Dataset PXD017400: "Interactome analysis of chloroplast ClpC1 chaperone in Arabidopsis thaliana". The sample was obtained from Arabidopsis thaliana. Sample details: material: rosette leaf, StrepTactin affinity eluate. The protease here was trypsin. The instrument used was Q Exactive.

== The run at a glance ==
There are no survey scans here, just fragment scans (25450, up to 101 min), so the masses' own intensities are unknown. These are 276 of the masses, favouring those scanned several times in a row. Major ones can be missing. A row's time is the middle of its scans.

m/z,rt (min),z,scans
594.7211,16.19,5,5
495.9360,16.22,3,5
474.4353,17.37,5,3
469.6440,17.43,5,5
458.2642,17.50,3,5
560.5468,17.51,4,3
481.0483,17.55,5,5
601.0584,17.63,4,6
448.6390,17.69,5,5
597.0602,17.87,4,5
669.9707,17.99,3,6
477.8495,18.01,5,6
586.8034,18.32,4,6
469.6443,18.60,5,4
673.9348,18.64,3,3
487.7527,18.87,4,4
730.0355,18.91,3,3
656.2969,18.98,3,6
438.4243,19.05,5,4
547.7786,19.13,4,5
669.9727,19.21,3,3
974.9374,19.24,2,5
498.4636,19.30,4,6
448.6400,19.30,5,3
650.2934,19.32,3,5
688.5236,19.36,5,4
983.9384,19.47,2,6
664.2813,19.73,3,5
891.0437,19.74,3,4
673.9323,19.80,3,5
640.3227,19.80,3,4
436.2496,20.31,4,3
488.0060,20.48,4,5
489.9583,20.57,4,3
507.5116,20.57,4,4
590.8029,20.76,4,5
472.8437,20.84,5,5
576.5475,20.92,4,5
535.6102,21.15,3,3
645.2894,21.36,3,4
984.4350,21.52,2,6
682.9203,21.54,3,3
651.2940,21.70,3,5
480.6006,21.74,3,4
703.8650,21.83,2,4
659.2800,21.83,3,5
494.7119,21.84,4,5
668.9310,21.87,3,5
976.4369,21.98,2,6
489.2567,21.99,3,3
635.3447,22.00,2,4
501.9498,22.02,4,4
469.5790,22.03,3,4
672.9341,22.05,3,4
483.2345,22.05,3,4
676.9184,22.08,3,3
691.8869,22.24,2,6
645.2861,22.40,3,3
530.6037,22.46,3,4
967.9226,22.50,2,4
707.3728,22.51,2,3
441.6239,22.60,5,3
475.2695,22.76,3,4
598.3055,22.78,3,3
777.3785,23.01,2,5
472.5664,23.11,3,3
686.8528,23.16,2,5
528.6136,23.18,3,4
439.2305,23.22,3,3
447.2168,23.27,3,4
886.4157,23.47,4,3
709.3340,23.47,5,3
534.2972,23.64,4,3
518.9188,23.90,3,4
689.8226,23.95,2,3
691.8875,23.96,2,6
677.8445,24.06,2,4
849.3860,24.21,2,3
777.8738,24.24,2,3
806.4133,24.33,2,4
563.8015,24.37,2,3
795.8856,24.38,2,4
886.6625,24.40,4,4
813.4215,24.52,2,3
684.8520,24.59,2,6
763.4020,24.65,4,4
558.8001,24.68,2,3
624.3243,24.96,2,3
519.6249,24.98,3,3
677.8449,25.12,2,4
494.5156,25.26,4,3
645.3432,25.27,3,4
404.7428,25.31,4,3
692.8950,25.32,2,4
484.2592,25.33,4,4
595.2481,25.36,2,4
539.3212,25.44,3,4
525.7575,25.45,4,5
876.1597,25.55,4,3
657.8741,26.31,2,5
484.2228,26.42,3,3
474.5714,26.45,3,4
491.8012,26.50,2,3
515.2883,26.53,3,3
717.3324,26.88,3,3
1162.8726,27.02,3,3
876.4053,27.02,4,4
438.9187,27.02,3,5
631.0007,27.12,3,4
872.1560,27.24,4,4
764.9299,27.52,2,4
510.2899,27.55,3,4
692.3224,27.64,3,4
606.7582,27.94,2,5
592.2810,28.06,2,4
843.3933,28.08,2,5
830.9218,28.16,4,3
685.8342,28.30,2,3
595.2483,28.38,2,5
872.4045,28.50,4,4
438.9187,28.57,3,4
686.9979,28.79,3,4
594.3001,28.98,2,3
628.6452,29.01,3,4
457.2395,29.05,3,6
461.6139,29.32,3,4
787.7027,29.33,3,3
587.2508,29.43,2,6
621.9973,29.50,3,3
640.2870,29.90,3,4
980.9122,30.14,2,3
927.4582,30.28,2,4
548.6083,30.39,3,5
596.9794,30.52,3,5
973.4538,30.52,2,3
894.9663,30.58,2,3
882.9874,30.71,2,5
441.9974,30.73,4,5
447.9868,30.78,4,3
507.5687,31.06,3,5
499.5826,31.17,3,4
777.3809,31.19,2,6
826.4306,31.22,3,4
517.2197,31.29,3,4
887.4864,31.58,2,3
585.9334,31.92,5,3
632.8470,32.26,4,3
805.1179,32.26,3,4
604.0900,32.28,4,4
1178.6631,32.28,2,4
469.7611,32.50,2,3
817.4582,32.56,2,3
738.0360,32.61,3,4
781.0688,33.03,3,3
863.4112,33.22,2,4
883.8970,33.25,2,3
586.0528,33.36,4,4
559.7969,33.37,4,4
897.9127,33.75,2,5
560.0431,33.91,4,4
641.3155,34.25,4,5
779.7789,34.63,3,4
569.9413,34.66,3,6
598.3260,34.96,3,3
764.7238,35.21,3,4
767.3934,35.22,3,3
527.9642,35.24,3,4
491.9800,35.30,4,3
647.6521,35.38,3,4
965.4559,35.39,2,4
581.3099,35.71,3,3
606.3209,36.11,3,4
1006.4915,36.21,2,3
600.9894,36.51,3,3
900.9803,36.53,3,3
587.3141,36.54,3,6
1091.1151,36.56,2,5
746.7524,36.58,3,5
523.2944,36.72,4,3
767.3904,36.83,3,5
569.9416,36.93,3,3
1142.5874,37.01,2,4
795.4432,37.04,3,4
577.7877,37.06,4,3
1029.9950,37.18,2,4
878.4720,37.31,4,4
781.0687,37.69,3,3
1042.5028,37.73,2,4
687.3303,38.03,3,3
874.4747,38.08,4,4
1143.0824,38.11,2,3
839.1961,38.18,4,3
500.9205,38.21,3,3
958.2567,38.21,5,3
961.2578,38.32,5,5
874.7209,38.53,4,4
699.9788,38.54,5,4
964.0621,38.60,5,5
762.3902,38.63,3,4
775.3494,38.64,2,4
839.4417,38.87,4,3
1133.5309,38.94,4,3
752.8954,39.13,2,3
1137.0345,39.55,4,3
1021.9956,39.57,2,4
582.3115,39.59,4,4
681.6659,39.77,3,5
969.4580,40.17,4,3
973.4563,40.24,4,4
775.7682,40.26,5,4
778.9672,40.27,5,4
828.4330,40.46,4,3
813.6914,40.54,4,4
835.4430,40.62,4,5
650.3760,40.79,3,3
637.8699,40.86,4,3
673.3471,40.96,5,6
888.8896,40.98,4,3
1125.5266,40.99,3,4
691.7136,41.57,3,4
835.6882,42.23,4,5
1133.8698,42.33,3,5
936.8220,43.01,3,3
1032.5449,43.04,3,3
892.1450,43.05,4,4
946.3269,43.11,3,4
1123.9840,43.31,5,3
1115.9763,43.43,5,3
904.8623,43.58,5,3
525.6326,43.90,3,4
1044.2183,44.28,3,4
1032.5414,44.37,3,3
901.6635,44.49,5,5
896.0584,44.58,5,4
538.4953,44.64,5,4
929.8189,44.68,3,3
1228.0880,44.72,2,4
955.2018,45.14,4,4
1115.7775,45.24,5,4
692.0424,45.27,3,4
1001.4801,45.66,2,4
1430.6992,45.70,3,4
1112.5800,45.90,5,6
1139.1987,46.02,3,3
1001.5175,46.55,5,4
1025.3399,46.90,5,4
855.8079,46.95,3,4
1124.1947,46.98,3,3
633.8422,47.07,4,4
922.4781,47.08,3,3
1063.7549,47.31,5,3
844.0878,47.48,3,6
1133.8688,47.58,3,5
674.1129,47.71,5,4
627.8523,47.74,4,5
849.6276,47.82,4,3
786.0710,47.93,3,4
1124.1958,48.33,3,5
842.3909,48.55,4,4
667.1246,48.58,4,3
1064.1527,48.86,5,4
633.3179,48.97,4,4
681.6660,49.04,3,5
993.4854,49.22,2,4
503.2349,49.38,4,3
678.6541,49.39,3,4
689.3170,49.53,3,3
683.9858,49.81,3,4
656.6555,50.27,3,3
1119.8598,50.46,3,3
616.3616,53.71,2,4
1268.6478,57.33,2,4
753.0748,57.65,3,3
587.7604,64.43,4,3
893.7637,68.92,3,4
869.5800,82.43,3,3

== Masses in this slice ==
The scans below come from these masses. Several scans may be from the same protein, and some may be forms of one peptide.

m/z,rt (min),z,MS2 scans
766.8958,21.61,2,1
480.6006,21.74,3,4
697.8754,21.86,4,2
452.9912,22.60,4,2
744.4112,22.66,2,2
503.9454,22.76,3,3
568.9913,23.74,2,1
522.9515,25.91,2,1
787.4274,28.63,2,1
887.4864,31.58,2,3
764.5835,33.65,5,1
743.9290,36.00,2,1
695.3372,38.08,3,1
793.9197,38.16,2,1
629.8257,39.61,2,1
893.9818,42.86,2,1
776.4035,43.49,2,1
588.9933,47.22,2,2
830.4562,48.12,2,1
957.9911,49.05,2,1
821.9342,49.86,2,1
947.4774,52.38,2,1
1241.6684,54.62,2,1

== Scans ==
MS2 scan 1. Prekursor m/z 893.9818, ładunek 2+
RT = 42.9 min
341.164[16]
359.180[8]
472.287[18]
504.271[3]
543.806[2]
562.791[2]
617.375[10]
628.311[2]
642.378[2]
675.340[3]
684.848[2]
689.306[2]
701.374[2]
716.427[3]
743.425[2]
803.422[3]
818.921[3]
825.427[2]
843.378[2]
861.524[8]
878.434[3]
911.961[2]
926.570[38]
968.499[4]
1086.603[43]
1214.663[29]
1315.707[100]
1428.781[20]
Putative peptide: ATWITQC[+57.0215]PLVLLDTR
Est. probability: 0.99
Runners-up: none
Peak identities:
y11+: 1315.707
y9+: 1086.603
y8+: 926.570
y10+: 1214.663
y12+: 1428.781
b3-H2O+: 341.164
y6+: 716.427
b7-H2O+: 843.378
y9++: 543.806
b6+: 701.374

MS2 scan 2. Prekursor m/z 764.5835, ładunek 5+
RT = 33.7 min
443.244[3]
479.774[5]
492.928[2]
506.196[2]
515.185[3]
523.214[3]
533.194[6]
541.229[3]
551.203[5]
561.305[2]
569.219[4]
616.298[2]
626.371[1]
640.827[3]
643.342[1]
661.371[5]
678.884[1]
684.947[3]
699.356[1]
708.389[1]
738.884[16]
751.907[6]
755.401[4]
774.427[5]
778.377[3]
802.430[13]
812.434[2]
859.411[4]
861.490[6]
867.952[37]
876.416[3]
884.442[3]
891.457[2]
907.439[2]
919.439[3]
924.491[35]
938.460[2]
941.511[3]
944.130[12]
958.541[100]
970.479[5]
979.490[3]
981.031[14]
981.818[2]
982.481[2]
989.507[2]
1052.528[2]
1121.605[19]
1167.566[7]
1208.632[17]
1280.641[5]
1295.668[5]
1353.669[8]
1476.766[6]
Putative peptide: GAANFTSQVIIMNHPGQIGN[+0.9840]GYAPVLDC[+57.0215]HTSHIAVK
Est. probability: 0.55
Runners-up: none
Peak identities:
y13++: 738.884
y26+++: 944.130
y10+: 1167.566
y13+: 1476.766
y11+: 1280.641
y18++: 970.479
b9-NH3+: 859.411
b9+: 876.416
y16++: 884.442
y11++: 640.827
y27+++: 981.818
y13+++: 492.928
b10+: 989.507
y9+: 1052.528

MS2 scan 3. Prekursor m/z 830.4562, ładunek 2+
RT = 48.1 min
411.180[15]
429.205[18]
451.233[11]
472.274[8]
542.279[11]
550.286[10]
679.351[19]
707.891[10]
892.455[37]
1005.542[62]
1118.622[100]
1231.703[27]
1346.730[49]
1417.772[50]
Putative peptide: EIGELIARAM[+15.9949]EKVGK
Est. probability: 0.90
Runners-up: none
Peak identities:
y10+: 1118.622
y9+: 1005.542
y13+: 1417.772
y11+: 1231.703
b12++: 679.351
b4-H2O+: 411.180
b5+: 542.279

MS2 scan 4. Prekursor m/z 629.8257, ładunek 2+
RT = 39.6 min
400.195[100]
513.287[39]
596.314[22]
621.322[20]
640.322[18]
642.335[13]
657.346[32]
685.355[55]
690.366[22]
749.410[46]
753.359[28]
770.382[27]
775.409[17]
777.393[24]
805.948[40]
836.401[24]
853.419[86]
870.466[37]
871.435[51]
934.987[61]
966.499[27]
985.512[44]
Putative peptide: none found

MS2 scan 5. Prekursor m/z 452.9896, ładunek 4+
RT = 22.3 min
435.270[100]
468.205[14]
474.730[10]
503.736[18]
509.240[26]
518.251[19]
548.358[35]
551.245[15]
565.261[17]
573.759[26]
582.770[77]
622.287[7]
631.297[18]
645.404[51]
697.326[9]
Putative peptide: ASHDSAKPPGSEPILFR
Est. probability: 0.90
Runners-up: none
Peak identities:
y3+: 435.270
b12++: 582.770
y5+: 645.404
y4+: 548.358
b12-H2O++: 573.759
b11-H2O++: 509.240
b11++: 518.251
b13++: 631.297
PPGSEP internal: 565.261
b10++: 474.730
b7+: 697.326
b13-H2O++: 622.287

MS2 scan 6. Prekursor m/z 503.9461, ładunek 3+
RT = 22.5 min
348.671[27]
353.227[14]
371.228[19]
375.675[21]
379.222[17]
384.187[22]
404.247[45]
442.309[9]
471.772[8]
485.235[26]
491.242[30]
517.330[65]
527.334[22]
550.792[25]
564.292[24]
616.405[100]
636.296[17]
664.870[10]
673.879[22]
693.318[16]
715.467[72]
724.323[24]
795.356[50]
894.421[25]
Putative peptide: LQHANC[+57.0215]AVVLSAVK
Est. probability: 0.90
Runners-up: none
Peak identities:
y6+: 616.405
y7+: 715.467
y5+: 517.330
b7+: 795.356
y4+: 404.247
b8+: 894.421
b5+: 564.292
b6+: 724.323
VLSA internal: 371.228

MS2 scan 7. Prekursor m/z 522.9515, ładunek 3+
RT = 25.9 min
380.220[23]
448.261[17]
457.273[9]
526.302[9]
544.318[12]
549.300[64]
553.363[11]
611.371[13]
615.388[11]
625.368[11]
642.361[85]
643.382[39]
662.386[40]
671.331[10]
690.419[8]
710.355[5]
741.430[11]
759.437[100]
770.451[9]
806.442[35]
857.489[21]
Putative peptide: no confident match

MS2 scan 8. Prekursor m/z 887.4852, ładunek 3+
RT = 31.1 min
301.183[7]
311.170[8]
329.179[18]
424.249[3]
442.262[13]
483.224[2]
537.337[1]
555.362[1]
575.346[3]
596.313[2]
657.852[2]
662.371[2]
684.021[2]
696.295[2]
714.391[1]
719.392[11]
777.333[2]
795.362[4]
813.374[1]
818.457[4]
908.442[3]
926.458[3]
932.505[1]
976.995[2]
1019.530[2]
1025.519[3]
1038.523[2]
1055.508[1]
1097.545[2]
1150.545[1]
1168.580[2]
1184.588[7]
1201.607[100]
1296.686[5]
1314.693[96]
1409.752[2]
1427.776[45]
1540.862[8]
Putative peptide: IESLLEKC[+57.0215]DILLLGGGMIFTFYK
Est. probability: 0.60
Runners-up: none
Peak identities:
b10+: 1201.607
b11+: 1314.693
b12+: 1427.776
b13+: 1540.862
b10-NH3+: 1184.588
b11-H2O+: 1296.686
b11++: 657.852
b12++: 714.391

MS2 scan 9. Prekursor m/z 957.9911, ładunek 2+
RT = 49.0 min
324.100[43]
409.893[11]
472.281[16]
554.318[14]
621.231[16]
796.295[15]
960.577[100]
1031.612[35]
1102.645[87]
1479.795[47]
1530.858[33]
Putative peptide: YC[+57.0215]LDNFAAPLTEIFLK
Est. probability: 0.90
Runners-up: none
Peak identities:
y8+: 960.577
y10+: 1102.645
b2+: 324.100
y9+: 1031.612
y8-NH3++: 472.281
b6-NH3+: 796.295
PLTEI internal: 554.318

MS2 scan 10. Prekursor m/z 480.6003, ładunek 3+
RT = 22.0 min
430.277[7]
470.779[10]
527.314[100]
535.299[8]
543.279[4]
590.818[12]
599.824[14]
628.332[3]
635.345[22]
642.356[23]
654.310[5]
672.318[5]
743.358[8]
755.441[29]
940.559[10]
Putative peptide: IAGITALDTREKK + an aluminium ion in place of three protons (+23.958 Da) (site open)
Est. probability: 0.40
Runners-up: none
Peak identities:
b6+: 527.314
b8+: 755.441
y10++: 599.824
y10-H2O++: 590.818
y9++: 543.279
y11++: 628.332

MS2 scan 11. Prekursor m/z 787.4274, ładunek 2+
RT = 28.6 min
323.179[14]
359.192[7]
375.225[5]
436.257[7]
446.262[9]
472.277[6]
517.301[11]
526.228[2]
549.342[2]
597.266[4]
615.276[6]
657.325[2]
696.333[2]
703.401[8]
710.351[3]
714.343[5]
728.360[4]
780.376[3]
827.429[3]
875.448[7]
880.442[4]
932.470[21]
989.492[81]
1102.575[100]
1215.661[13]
Putative peptide: GVTTIIGGGDSVAAVEK
Est. probability: 0.99
Runners-up: none
Peak identities:
y12+: 1102.575
y11+: 989.492
y10+: 932.470
y13+: 1215.661
y5+: 517.301
y4+: 446.262
y7+: 703.401
y9+: 875.448
b4+: 359.192
b5+: 472.277
y3+: 375.225

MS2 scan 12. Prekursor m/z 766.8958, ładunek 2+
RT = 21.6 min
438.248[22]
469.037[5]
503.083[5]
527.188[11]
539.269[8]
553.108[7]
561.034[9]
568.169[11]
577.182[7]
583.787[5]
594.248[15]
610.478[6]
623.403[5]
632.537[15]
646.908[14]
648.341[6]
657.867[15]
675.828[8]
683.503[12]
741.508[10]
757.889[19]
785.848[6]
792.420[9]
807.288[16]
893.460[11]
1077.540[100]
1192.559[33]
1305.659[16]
Putative peptide: QVIDPSTSTSQEIK
Est. probability: 0.90
Runners-up: none
Peak identities:
y10+: 1077.540
y11+: 1192.559
parent-H2O++: 757.889
y12+: 1305.659
y8+: 893.460
y7+: 792.420
y10++: 539.269

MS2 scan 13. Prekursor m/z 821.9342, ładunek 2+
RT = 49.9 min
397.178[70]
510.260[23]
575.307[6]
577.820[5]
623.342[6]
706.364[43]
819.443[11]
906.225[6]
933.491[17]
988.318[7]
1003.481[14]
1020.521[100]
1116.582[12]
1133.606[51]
Putative peptide: LN[-17.0265]GELLSNLGNFVNR
Est. probability: 0.35
Runners-up: none
Peak identities:
y9+: 1020.521
b4+: 397.178
y10+: 1133.606
y6+: 706.364
b5+: 510.260
y8+: 933.491
y10-NH3+: 1116.582
y7+: 819.443
b6+: 623.342

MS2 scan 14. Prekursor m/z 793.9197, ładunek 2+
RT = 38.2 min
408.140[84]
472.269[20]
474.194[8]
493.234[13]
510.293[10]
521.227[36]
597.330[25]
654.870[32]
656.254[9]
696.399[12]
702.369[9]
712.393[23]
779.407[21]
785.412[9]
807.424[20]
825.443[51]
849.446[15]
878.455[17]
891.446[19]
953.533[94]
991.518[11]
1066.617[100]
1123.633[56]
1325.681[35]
Putative peptide: YDEIIKEVSSYLK
Est. probability: 0.99
Runners-up: none
Peak identities:
y9+: 1066.617
y8+: 953.533
b3+: 408.140
y7+: 825.443
b4+: 521.227
y11++: 654.870
y5+: 597.330
y12++: 712.393
y7-H2O+: 807.424
b7+: 891.446
a4+: 493.234
y6+: 696.399
y4+: 510.293
parent-NH3++: 785.412

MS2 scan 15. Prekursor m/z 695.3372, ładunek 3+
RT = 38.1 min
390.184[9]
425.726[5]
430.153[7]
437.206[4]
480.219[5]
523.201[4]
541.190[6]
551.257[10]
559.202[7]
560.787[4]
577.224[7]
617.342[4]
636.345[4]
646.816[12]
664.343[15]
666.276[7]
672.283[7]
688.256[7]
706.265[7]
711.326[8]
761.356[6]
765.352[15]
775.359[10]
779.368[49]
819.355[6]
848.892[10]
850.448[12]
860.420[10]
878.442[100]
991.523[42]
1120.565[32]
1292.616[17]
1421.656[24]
Putative peptide: YAIEGQEDWIVELDSSTK with an M+1 precursor
Est. probability: 0.90
Runners-up: none
Peak identities:
y8+: 878.442
y7+: 779.368
y9+: 991.523
y12+: 1421.656
y11+: 1292.616
y11++: 646.816
y8-H2O+: 860.420
y13++: 775.359
y7++: 390.184
y12++: 711.326
GQED internal: 430.153
y7-H2O+: 761.356

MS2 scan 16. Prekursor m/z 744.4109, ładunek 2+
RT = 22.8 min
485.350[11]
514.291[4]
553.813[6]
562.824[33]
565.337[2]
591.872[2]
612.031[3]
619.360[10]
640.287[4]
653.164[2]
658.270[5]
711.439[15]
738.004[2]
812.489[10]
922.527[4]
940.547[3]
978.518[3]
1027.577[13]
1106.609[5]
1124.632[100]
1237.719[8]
Putative peptide: SYLPSQTPEPLKK
Est. probability: 0.99
Runners-up: none
Peak identities:
y10+: 1124.632
y10++: 562.824
y6+: 711.439
y9+: 1027.577
y4+: 485.350
y11++: 619.360
y7+: 812.489
y11+: 1237.719
y10-H2O++: 553.813
y10-H2O+: 1106.609
y9++: 514.291
y8-H2O+: 922.527
y8+: 940.547
PEPLK internal: 565.337

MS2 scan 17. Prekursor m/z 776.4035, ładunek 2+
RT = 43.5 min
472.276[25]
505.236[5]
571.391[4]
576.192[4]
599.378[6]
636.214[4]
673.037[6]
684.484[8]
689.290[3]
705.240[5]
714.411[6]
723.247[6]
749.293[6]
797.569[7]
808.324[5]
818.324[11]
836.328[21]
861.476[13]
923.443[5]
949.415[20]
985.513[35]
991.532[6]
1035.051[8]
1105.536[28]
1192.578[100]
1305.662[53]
Putative peptide: VFISDEFDELLPK
Est. probability: 0.99
Runners-up: none
Peak identities:
y10+: 1192.578
y11+: 1305.662
y9+: 1105.536
y7+: 861.476
y5+: 599.378
y6+: 714.411

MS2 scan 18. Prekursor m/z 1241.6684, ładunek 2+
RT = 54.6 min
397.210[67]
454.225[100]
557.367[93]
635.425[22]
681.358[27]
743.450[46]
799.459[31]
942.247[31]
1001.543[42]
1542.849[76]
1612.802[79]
Putative peptide: [-17.0265]-QTLAGLNPYSIQLVEEWPLISK
Est. probability: 0.90
Runners-up: none
Peak identities:
b5+: 454.225
y5+: 557.367
b4+: 397.210
y6+: 743.450
y8+: 1001.543
b7+: 681.358

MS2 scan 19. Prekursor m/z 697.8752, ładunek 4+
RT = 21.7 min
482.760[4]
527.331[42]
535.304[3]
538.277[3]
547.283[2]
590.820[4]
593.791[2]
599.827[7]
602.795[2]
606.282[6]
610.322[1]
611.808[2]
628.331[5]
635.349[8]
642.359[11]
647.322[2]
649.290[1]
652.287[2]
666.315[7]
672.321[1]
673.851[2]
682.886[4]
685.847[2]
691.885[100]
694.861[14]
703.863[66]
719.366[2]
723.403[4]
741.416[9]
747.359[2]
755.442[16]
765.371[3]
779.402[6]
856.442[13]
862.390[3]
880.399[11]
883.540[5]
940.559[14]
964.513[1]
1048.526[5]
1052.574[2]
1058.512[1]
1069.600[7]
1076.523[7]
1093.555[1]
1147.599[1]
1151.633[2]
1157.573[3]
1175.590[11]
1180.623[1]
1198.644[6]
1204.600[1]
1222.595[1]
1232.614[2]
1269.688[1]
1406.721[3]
Putative peptide: unknown

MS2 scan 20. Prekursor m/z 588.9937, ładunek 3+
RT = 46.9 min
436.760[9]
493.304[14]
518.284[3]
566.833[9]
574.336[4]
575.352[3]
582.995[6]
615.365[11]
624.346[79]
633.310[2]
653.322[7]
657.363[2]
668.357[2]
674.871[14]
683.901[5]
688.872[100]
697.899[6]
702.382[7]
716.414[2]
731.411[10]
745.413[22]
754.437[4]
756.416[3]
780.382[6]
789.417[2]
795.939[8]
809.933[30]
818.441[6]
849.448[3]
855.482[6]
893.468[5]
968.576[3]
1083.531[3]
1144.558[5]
Putative peptide: unassigned

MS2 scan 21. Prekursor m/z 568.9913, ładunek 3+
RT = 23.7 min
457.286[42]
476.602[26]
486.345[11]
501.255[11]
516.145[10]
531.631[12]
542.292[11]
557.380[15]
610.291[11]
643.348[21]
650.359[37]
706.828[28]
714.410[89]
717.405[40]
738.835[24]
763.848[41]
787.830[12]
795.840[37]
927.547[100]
Putative peptide: LYKEDKPLC[+57.0215]AVVIR with an M+1 precursor
Est. probability: 0.90
Runners-up: none
Peak identities:
y8+: 927.547
y12++: 714.410
y6+: 717.405
y11++: 650.359
y5+: 557.380
y4+: 486.345

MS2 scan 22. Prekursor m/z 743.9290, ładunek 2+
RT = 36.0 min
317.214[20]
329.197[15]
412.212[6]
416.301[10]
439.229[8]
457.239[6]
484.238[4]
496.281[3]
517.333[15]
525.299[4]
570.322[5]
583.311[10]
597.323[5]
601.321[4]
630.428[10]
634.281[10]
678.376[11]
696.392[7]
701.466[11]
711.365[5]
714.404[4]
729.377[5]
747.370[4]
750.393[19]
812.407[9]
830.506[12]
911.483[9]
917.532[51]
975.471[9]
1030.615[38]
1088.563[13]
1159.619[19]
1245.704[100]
Putative peptide: IQSQLSEALTVIGK
Est. probability: 0.99
Runners-up: none
Peak identities:
y12+: 1245.704
y9+: 917.532
y10+: 1030.615
y3+: 317.214
y5+: 517.333
y8+: 830.506
y13-H2O++: 678.376
y7+: 701.466
y6+: 630.428
b4-H2O+: 439.229
b4+: 457.239
b5+: 570.322

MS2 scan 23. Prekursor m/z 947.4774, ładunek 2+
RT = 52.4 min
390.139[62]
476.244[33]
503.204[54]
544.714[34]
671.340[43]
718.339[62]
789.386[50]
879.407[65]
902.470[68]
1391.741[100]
Putative peptide: [+42.0106]-AM[+15.9949]EITQFLLAAQSADAR
Est. probability: 0.90
Runners-up: none
Peak identities:
y13+: 1391.741
y9+: 902.470
b7+: 879.407
y7+: 718.339
b3+: 390.139
y8+: 789.386

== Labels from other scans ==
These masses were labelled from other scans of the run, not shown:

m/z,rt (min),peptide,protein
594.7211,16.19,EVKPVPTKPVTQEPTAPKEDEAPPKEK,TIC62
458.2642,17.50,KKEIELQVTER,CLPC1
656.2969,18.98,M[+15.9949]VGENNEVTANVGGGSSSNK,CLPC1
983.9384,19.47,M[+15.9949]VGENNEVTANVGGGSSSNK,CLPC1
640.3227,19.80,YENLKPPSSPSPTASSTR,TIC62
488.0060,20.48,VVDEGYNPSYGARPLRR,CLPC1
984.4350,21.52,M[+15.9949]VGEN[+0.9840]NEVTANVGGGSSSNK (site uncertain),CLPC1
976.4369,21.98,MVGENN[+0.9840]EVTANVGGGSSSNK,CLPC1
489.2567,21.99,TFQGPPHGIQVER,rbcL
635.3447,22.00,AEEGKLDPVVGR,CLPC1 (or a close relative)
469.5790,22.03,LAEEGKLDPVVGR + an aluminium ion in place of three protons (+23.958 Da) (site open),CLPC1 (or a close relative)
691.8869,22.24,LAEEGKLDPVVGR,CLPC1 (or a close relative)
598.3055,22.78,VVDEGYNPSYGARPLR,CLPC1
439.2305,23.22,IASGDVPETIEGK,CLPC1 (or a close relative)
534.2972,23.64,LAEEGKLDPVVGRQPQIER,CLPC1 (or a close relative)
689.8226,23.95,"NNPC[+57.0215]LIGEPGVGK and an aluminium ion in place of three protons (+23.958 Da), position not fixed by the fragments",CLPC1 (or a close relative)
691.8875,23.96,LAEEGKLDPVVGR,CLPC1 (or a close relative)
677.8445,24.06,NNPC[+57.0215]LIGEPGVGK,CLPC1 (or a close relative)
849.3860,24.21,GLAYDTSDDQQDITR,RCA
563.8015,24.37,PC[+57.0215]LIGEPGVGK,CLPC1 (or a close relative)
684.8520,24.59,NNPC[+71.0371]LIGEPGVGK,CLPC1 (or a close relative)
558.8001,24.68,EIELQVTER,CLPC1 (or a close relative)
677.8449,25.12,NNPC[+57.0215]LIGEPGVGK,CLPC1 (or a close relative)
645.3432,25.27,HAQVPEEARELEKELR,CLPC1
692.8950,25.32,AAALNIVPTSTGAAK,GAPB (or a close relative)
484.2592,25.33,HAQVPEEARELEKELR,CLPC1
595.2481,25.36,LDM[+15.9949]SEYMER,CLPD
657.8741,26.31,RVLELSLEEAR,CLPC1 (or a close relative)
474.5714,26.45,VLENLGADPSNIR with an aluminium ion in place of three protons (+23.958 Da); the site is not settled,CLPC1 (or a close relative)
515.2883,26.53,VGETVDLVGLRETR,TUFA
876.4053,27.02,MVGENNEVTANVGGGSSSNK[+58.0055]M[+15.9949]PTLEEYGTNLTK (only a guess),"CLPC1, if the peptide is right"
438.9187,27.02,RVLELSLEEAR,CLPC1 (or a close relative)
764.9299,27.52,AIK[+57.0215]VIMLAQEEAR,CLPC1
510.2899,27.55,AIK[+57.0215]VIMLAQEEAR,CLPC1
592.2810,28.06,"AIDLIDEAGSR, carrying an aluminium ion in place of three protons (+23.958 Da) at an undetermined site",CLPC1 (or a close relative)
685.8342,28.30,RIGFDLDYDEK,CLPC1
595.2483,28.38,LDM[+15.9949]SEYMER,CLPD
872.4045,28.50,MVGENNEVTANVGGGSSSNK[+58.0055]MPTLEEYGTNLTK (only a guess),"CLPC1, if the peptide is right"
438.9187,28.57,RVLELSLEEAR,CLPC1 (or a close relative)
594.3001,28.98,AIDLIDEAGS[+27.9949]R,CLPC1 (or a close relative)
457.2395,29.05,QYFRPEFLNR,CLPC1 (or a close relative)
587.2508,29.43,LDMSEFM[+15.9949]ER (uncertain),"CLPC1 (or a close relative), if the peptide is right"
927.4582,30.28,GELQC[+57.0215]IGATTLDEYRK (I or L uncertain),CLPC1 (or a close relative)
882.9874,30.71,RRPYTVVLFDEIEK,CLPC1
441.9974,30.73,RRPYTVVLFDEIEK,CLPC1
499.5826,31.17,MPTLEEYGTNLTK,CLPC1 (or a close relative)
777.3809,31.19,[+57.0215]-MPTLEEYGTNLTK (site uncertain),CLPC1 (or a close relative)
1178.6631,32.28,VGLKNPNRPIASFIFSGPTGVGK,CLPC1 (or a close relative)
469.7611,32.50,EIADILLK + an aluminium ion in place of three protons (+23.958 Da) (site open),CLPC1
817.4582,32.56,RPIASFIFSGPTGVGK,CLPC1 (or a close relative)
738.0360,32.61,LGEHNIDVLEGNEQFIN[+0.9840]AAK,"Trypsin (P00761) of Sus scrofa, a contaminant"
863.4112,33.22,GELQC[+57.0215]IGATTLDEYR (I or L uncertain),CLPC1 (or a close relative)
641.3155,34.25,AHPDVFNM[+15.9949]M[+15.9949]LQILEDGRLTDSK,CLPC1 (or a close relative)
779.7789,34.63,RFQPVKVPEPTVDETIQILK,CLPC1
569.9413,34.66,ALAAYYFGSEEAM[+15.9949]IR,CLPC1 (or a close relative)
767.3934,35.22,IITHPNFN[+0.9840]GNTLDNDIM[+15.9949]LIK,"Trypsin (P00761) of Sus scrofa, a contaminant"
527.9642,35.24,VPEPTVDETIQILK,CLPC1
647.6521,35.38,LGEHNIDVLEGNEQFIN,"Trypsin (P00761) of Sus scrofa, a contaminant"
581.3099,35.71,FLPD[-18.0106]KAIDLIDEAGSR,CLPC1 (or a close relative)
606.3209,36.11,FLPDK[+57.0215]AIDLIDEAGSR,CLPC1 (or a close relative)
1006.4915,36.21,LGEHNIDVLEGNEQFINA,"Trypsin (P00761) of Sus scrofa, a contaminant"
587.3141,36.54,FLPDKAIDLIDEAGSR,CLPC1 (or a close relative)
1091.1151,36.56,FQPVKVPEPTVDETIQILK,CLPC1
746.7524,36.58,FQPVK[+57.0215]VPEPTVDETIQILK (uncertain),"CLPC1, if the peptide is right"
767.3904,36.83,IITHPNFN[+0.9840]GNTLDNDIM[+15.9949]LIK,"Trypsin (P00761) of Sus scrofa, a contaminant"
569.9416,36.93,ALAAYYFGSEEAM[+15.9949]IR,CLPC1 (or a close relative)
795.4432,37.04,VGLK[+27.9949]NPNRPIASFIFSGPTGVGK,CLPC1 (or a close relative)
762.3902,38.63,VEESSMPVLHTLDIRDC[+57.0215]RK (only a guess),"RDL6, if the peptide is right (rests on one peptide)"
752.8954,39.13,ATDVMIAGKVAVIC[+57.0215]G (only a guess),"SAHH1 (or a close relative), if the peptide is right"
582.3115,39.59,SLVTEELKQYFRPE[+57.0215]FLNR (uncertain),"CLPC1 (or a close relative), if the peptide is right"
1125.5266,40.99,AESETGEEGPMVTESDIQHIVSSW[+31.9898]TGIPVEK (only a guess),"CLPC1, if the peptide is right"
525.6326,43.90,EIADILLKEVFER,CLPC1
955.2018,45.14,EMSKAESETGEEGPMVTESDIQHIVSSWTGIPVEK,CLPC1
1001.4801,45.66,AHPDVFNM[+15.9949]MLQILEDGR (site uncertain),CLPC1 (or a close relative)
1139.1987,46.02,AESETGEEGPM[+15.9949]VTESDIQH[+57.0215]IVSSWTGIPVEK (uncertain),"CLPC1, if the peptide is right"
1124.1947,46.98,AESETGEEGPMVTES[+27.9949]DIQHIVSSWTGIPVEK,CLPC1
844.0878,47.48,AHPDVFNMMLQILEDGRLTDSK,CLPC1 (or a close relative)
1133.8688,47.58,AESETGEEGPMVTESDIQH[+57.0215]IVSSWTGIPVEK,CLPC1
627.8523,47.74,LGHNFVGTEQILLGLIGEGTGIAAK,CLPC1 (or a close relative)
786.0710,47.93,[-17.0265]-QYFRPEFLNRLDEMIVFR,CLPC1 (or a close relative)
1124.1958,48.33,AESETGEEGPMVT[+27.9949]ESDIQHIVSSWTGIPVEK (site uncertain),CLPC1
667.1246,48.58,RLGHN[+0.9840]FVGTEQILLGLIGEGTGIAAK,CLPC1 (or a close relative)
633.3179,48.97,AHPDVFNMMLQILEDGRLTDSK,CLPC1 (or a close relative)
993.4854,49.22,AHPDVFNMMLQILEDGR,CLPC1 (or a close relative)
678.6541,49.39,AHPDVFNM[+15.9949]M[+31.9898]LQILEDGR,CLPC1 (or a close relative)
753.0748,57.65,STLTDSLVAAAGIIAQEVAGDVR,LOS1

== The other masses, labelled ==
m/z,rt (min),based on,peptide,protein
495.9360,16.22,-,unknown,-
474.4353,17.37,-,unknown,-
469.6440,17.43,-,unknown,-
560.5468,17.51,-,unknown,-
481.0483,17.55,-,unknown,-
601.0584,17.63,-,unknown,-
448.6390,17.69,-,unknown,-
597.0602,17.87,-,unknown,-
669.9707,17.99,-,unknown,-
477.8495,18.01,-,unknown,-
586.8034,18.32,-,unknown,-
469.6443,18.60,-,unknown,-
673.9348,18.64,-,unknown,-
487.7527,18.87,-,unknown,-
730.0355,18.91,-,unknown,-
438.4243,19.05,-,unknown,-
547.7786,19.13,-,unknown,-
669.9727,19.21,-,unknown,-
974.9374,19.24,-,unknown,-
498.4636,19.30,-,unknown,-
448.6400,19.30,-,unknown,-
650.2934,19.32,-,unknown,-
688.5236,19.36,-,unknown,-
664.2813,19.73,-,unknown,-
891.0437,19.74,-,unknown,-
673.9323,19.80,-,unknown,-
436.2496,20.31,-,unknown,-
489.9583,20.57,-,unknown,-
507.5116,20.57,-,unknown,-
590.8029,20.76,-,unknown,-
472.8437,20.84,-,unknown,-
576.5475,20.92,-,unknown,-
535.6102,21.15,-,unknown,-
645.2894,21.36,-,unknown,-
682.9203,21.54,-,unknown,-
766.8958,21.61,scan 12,QVIDPSTSTSQEIK,Flocculation protein (DUF1296) (Q0WUY5)
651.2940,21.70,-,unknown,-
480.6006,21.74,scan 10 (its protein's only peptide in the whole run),"IAGITALDTREKK plus an aluminium ion in place of three protons (+23.958 Da), site not determined (only a guess)","Trafficking protein particle complex subunit 13 (A0A654F2Y3), if the peptide is right (rests on one peptide)"
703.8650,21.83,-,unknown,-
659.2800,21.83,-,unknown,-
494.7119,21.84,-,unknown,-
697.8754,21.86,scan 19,unknown,-
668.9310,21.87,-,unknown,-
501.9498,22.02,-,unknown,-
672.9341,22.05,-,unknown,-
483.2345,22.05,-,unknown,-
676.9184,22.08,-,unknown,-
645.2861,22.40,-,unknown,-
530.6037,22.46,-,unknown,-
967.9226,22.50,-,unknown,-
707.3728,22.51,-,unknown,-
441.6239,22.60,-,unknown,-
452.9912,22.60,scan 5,ASHDSAKPPGSEPILFR,SPP
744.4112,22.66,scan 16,SYLPSQTPEPLKK,LOX2
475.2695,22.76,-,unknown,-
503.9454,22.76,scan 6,LQHANC[+57.0215]AVVLSAVK,BETAB-AD (or a close relative)
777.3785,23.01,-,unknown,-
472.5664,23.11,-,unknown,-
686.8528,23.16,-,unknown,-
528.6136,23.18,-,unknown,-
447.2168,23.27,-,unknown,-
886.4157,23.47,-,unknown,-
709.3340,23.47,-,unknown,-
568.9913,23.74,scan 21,LYKEDKPLC[+57.0215]AVVIR with an M+1 precursor,At4g13780
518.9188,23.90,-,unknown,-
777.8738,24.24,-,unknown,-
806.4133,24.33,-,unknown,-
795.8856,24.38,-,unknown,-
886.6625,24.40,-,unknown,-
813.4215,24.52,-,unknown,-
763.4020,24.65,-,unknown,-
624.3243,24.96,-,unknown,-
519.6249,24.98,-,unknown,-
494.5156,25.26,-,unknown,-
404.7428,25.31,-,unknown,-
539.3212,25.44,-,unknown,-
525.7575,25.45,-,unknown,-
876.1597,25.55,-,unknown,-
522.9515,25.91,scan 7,unknown,-
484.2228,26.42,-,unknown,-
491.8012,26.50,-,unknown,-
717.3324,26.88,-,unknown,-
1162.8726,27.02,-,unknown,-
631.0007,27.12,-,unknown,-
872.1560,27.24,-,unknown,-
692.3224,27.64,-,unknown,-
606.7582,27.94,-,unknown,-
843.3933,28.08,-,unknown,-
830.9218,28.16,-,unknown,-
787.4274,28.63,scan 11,GVTTIIGGGDSVAAVEK,PGK1 (or a close relative)
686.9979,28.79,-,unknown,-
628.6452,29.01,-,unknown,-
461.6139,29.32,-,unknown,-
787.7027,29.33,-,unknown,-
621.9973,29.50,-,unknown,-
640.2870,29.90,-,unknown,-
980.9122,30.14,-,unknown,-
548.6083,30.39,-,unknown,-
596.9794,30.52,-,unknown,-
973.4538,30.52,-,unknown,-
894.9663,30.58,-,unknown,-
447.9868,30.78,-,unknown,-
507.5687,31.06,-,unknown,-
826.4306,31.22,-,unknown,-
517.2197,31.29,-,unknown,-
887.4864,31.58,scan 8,IESLLEKC[+57.0215]DILLLGGGMIFTFYK (uncertain),"PGK1 (or a close relative), if the peptide is right"
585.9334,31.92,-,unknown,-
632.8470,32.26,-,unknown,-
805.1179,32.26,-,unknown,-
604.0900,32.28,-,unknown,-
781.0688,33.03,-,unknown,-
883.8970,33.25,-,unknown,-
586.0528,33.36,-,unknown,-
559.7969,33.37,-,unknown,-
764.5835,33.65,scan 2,GAANFTSQVIIMNHPGQIGN[+0.9840]GYAPVLDC[+57.0215]HTSHIAVK (uncertain),"A1, if the peptide is right"
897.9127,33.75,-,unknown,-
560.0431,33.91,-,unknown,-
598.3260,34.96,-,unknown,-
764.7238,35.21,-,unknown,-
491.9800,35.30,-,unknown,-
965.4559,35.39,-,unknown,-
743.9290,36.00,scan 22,IQSQLSEALTVIGK,CAS
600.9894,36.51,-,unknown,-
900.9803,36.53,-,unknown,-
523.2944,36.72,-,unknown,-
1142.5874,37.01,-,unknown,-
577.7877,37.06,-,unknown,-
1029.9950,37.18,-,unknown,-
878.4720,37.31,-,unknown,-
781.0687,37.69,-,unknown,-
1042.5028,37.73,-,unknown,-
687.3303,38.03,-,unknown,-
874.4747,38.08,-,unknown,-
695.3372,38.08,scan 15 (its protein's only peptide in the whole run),YAIEGQEDWIVELDSSTK with an M+1 precursor,DNA-directed primase/polymerase protein (A0A7G2FHP0) (rests on one peptide)
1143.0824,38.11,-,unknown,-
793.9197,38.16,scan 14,YDEIIKEVSSYLK,A1
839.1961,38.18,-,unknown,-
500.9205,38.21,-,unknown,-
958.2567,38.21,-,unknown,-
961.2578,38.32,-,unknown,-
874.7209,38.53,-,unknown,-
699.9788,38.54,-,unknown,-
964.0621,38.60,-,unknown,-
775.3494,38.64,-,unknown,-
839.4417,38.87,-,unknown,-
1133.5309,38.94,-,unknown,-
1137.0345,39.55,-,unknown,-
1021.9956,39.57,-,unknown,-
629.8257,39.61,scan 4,unknown,-
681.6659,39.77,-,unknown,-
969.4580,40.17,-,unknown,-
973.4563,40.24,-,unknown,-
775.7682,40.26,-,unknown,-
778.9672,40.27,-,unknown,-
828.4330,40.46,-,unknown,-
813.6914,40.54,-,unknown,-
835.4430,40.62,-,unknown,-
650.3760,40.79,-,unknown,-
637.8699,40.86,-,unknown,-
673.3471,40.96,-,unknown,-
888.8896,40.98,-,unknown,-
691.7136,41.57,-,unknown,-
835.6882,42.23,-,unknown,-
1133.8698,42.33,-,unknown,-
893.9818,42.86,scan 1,ATWITQC[+57.0215]PLVLLDTR,Helicase ATP-binding domain-containing protein (A0A178UJD5)
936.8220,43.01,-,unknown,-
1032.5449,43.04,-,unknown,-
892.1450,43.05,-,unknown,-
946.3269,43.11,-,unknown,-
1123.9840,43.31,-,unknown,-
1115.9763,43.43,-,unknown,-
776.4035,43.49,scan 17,VFISDEFDELLPK,HSP90-7
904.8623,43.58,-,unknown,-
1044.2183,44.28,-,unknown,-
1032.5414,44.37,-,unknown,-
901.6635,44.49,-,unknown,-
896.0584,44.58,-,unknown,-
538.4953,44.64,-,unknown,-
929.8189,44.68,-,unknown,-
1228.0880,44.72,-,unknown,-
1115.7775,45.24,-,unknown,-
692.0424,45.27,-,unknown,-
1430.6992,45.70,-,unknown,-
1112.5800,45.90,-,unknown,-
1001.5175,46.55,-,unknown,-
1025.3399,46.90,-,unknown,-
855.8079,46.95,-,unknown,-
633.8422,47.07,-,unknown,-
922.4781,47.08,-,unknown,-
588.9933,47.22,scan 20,unknown,-
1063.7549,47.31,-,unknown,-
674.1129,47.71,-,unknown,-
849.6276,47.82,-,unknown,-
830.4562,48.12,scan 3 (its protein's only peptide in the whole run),EIGELIARAM[+15.9949]EKVGK,At3g13860 (rests on one peptide)
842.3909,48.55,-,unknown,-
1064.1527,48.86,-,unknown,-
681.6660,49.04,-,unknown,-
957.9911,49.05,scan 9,YC[+57.0215]LDNFAAPLTEIFLK,CAS
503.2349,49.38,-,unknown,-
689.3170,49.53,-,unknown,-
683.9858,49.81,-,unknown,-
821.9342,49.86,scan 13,LN[-17.0265]GELLSNLGNFVNR (only a guess),"At4g13780, if the peptide is right"
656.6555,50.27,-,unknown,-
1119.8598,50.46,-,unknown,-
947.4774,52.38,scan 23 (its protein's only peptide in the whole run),[+42.0106]-AM[+15.9949]EITQFLLAAQSADAR,Importin N-terminal domain-containing protein (A0A178VBV4) (rests on one peptide)
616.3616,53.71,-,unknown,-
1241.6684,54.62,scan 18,[-17.0265]-QTLAGLNPYSIQLVEEWPLISK,LOX2
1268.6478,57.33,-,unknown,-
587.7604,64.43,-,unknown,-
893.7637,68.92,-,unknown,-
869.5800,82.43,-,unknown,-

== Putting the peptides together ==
- Scans 9 and 22: 2 peptides of Exportin-2 (CAS, Q9ZPY7). These scans cover residues 109-122 and 181-196 of its 972 residues.
- Scans 16 and 18: 2 peptides of Lipoxygenase 2, chloroplastic (LOX2, P38418). These scans cover residues 202-214 and 403-424 of its 896 residues.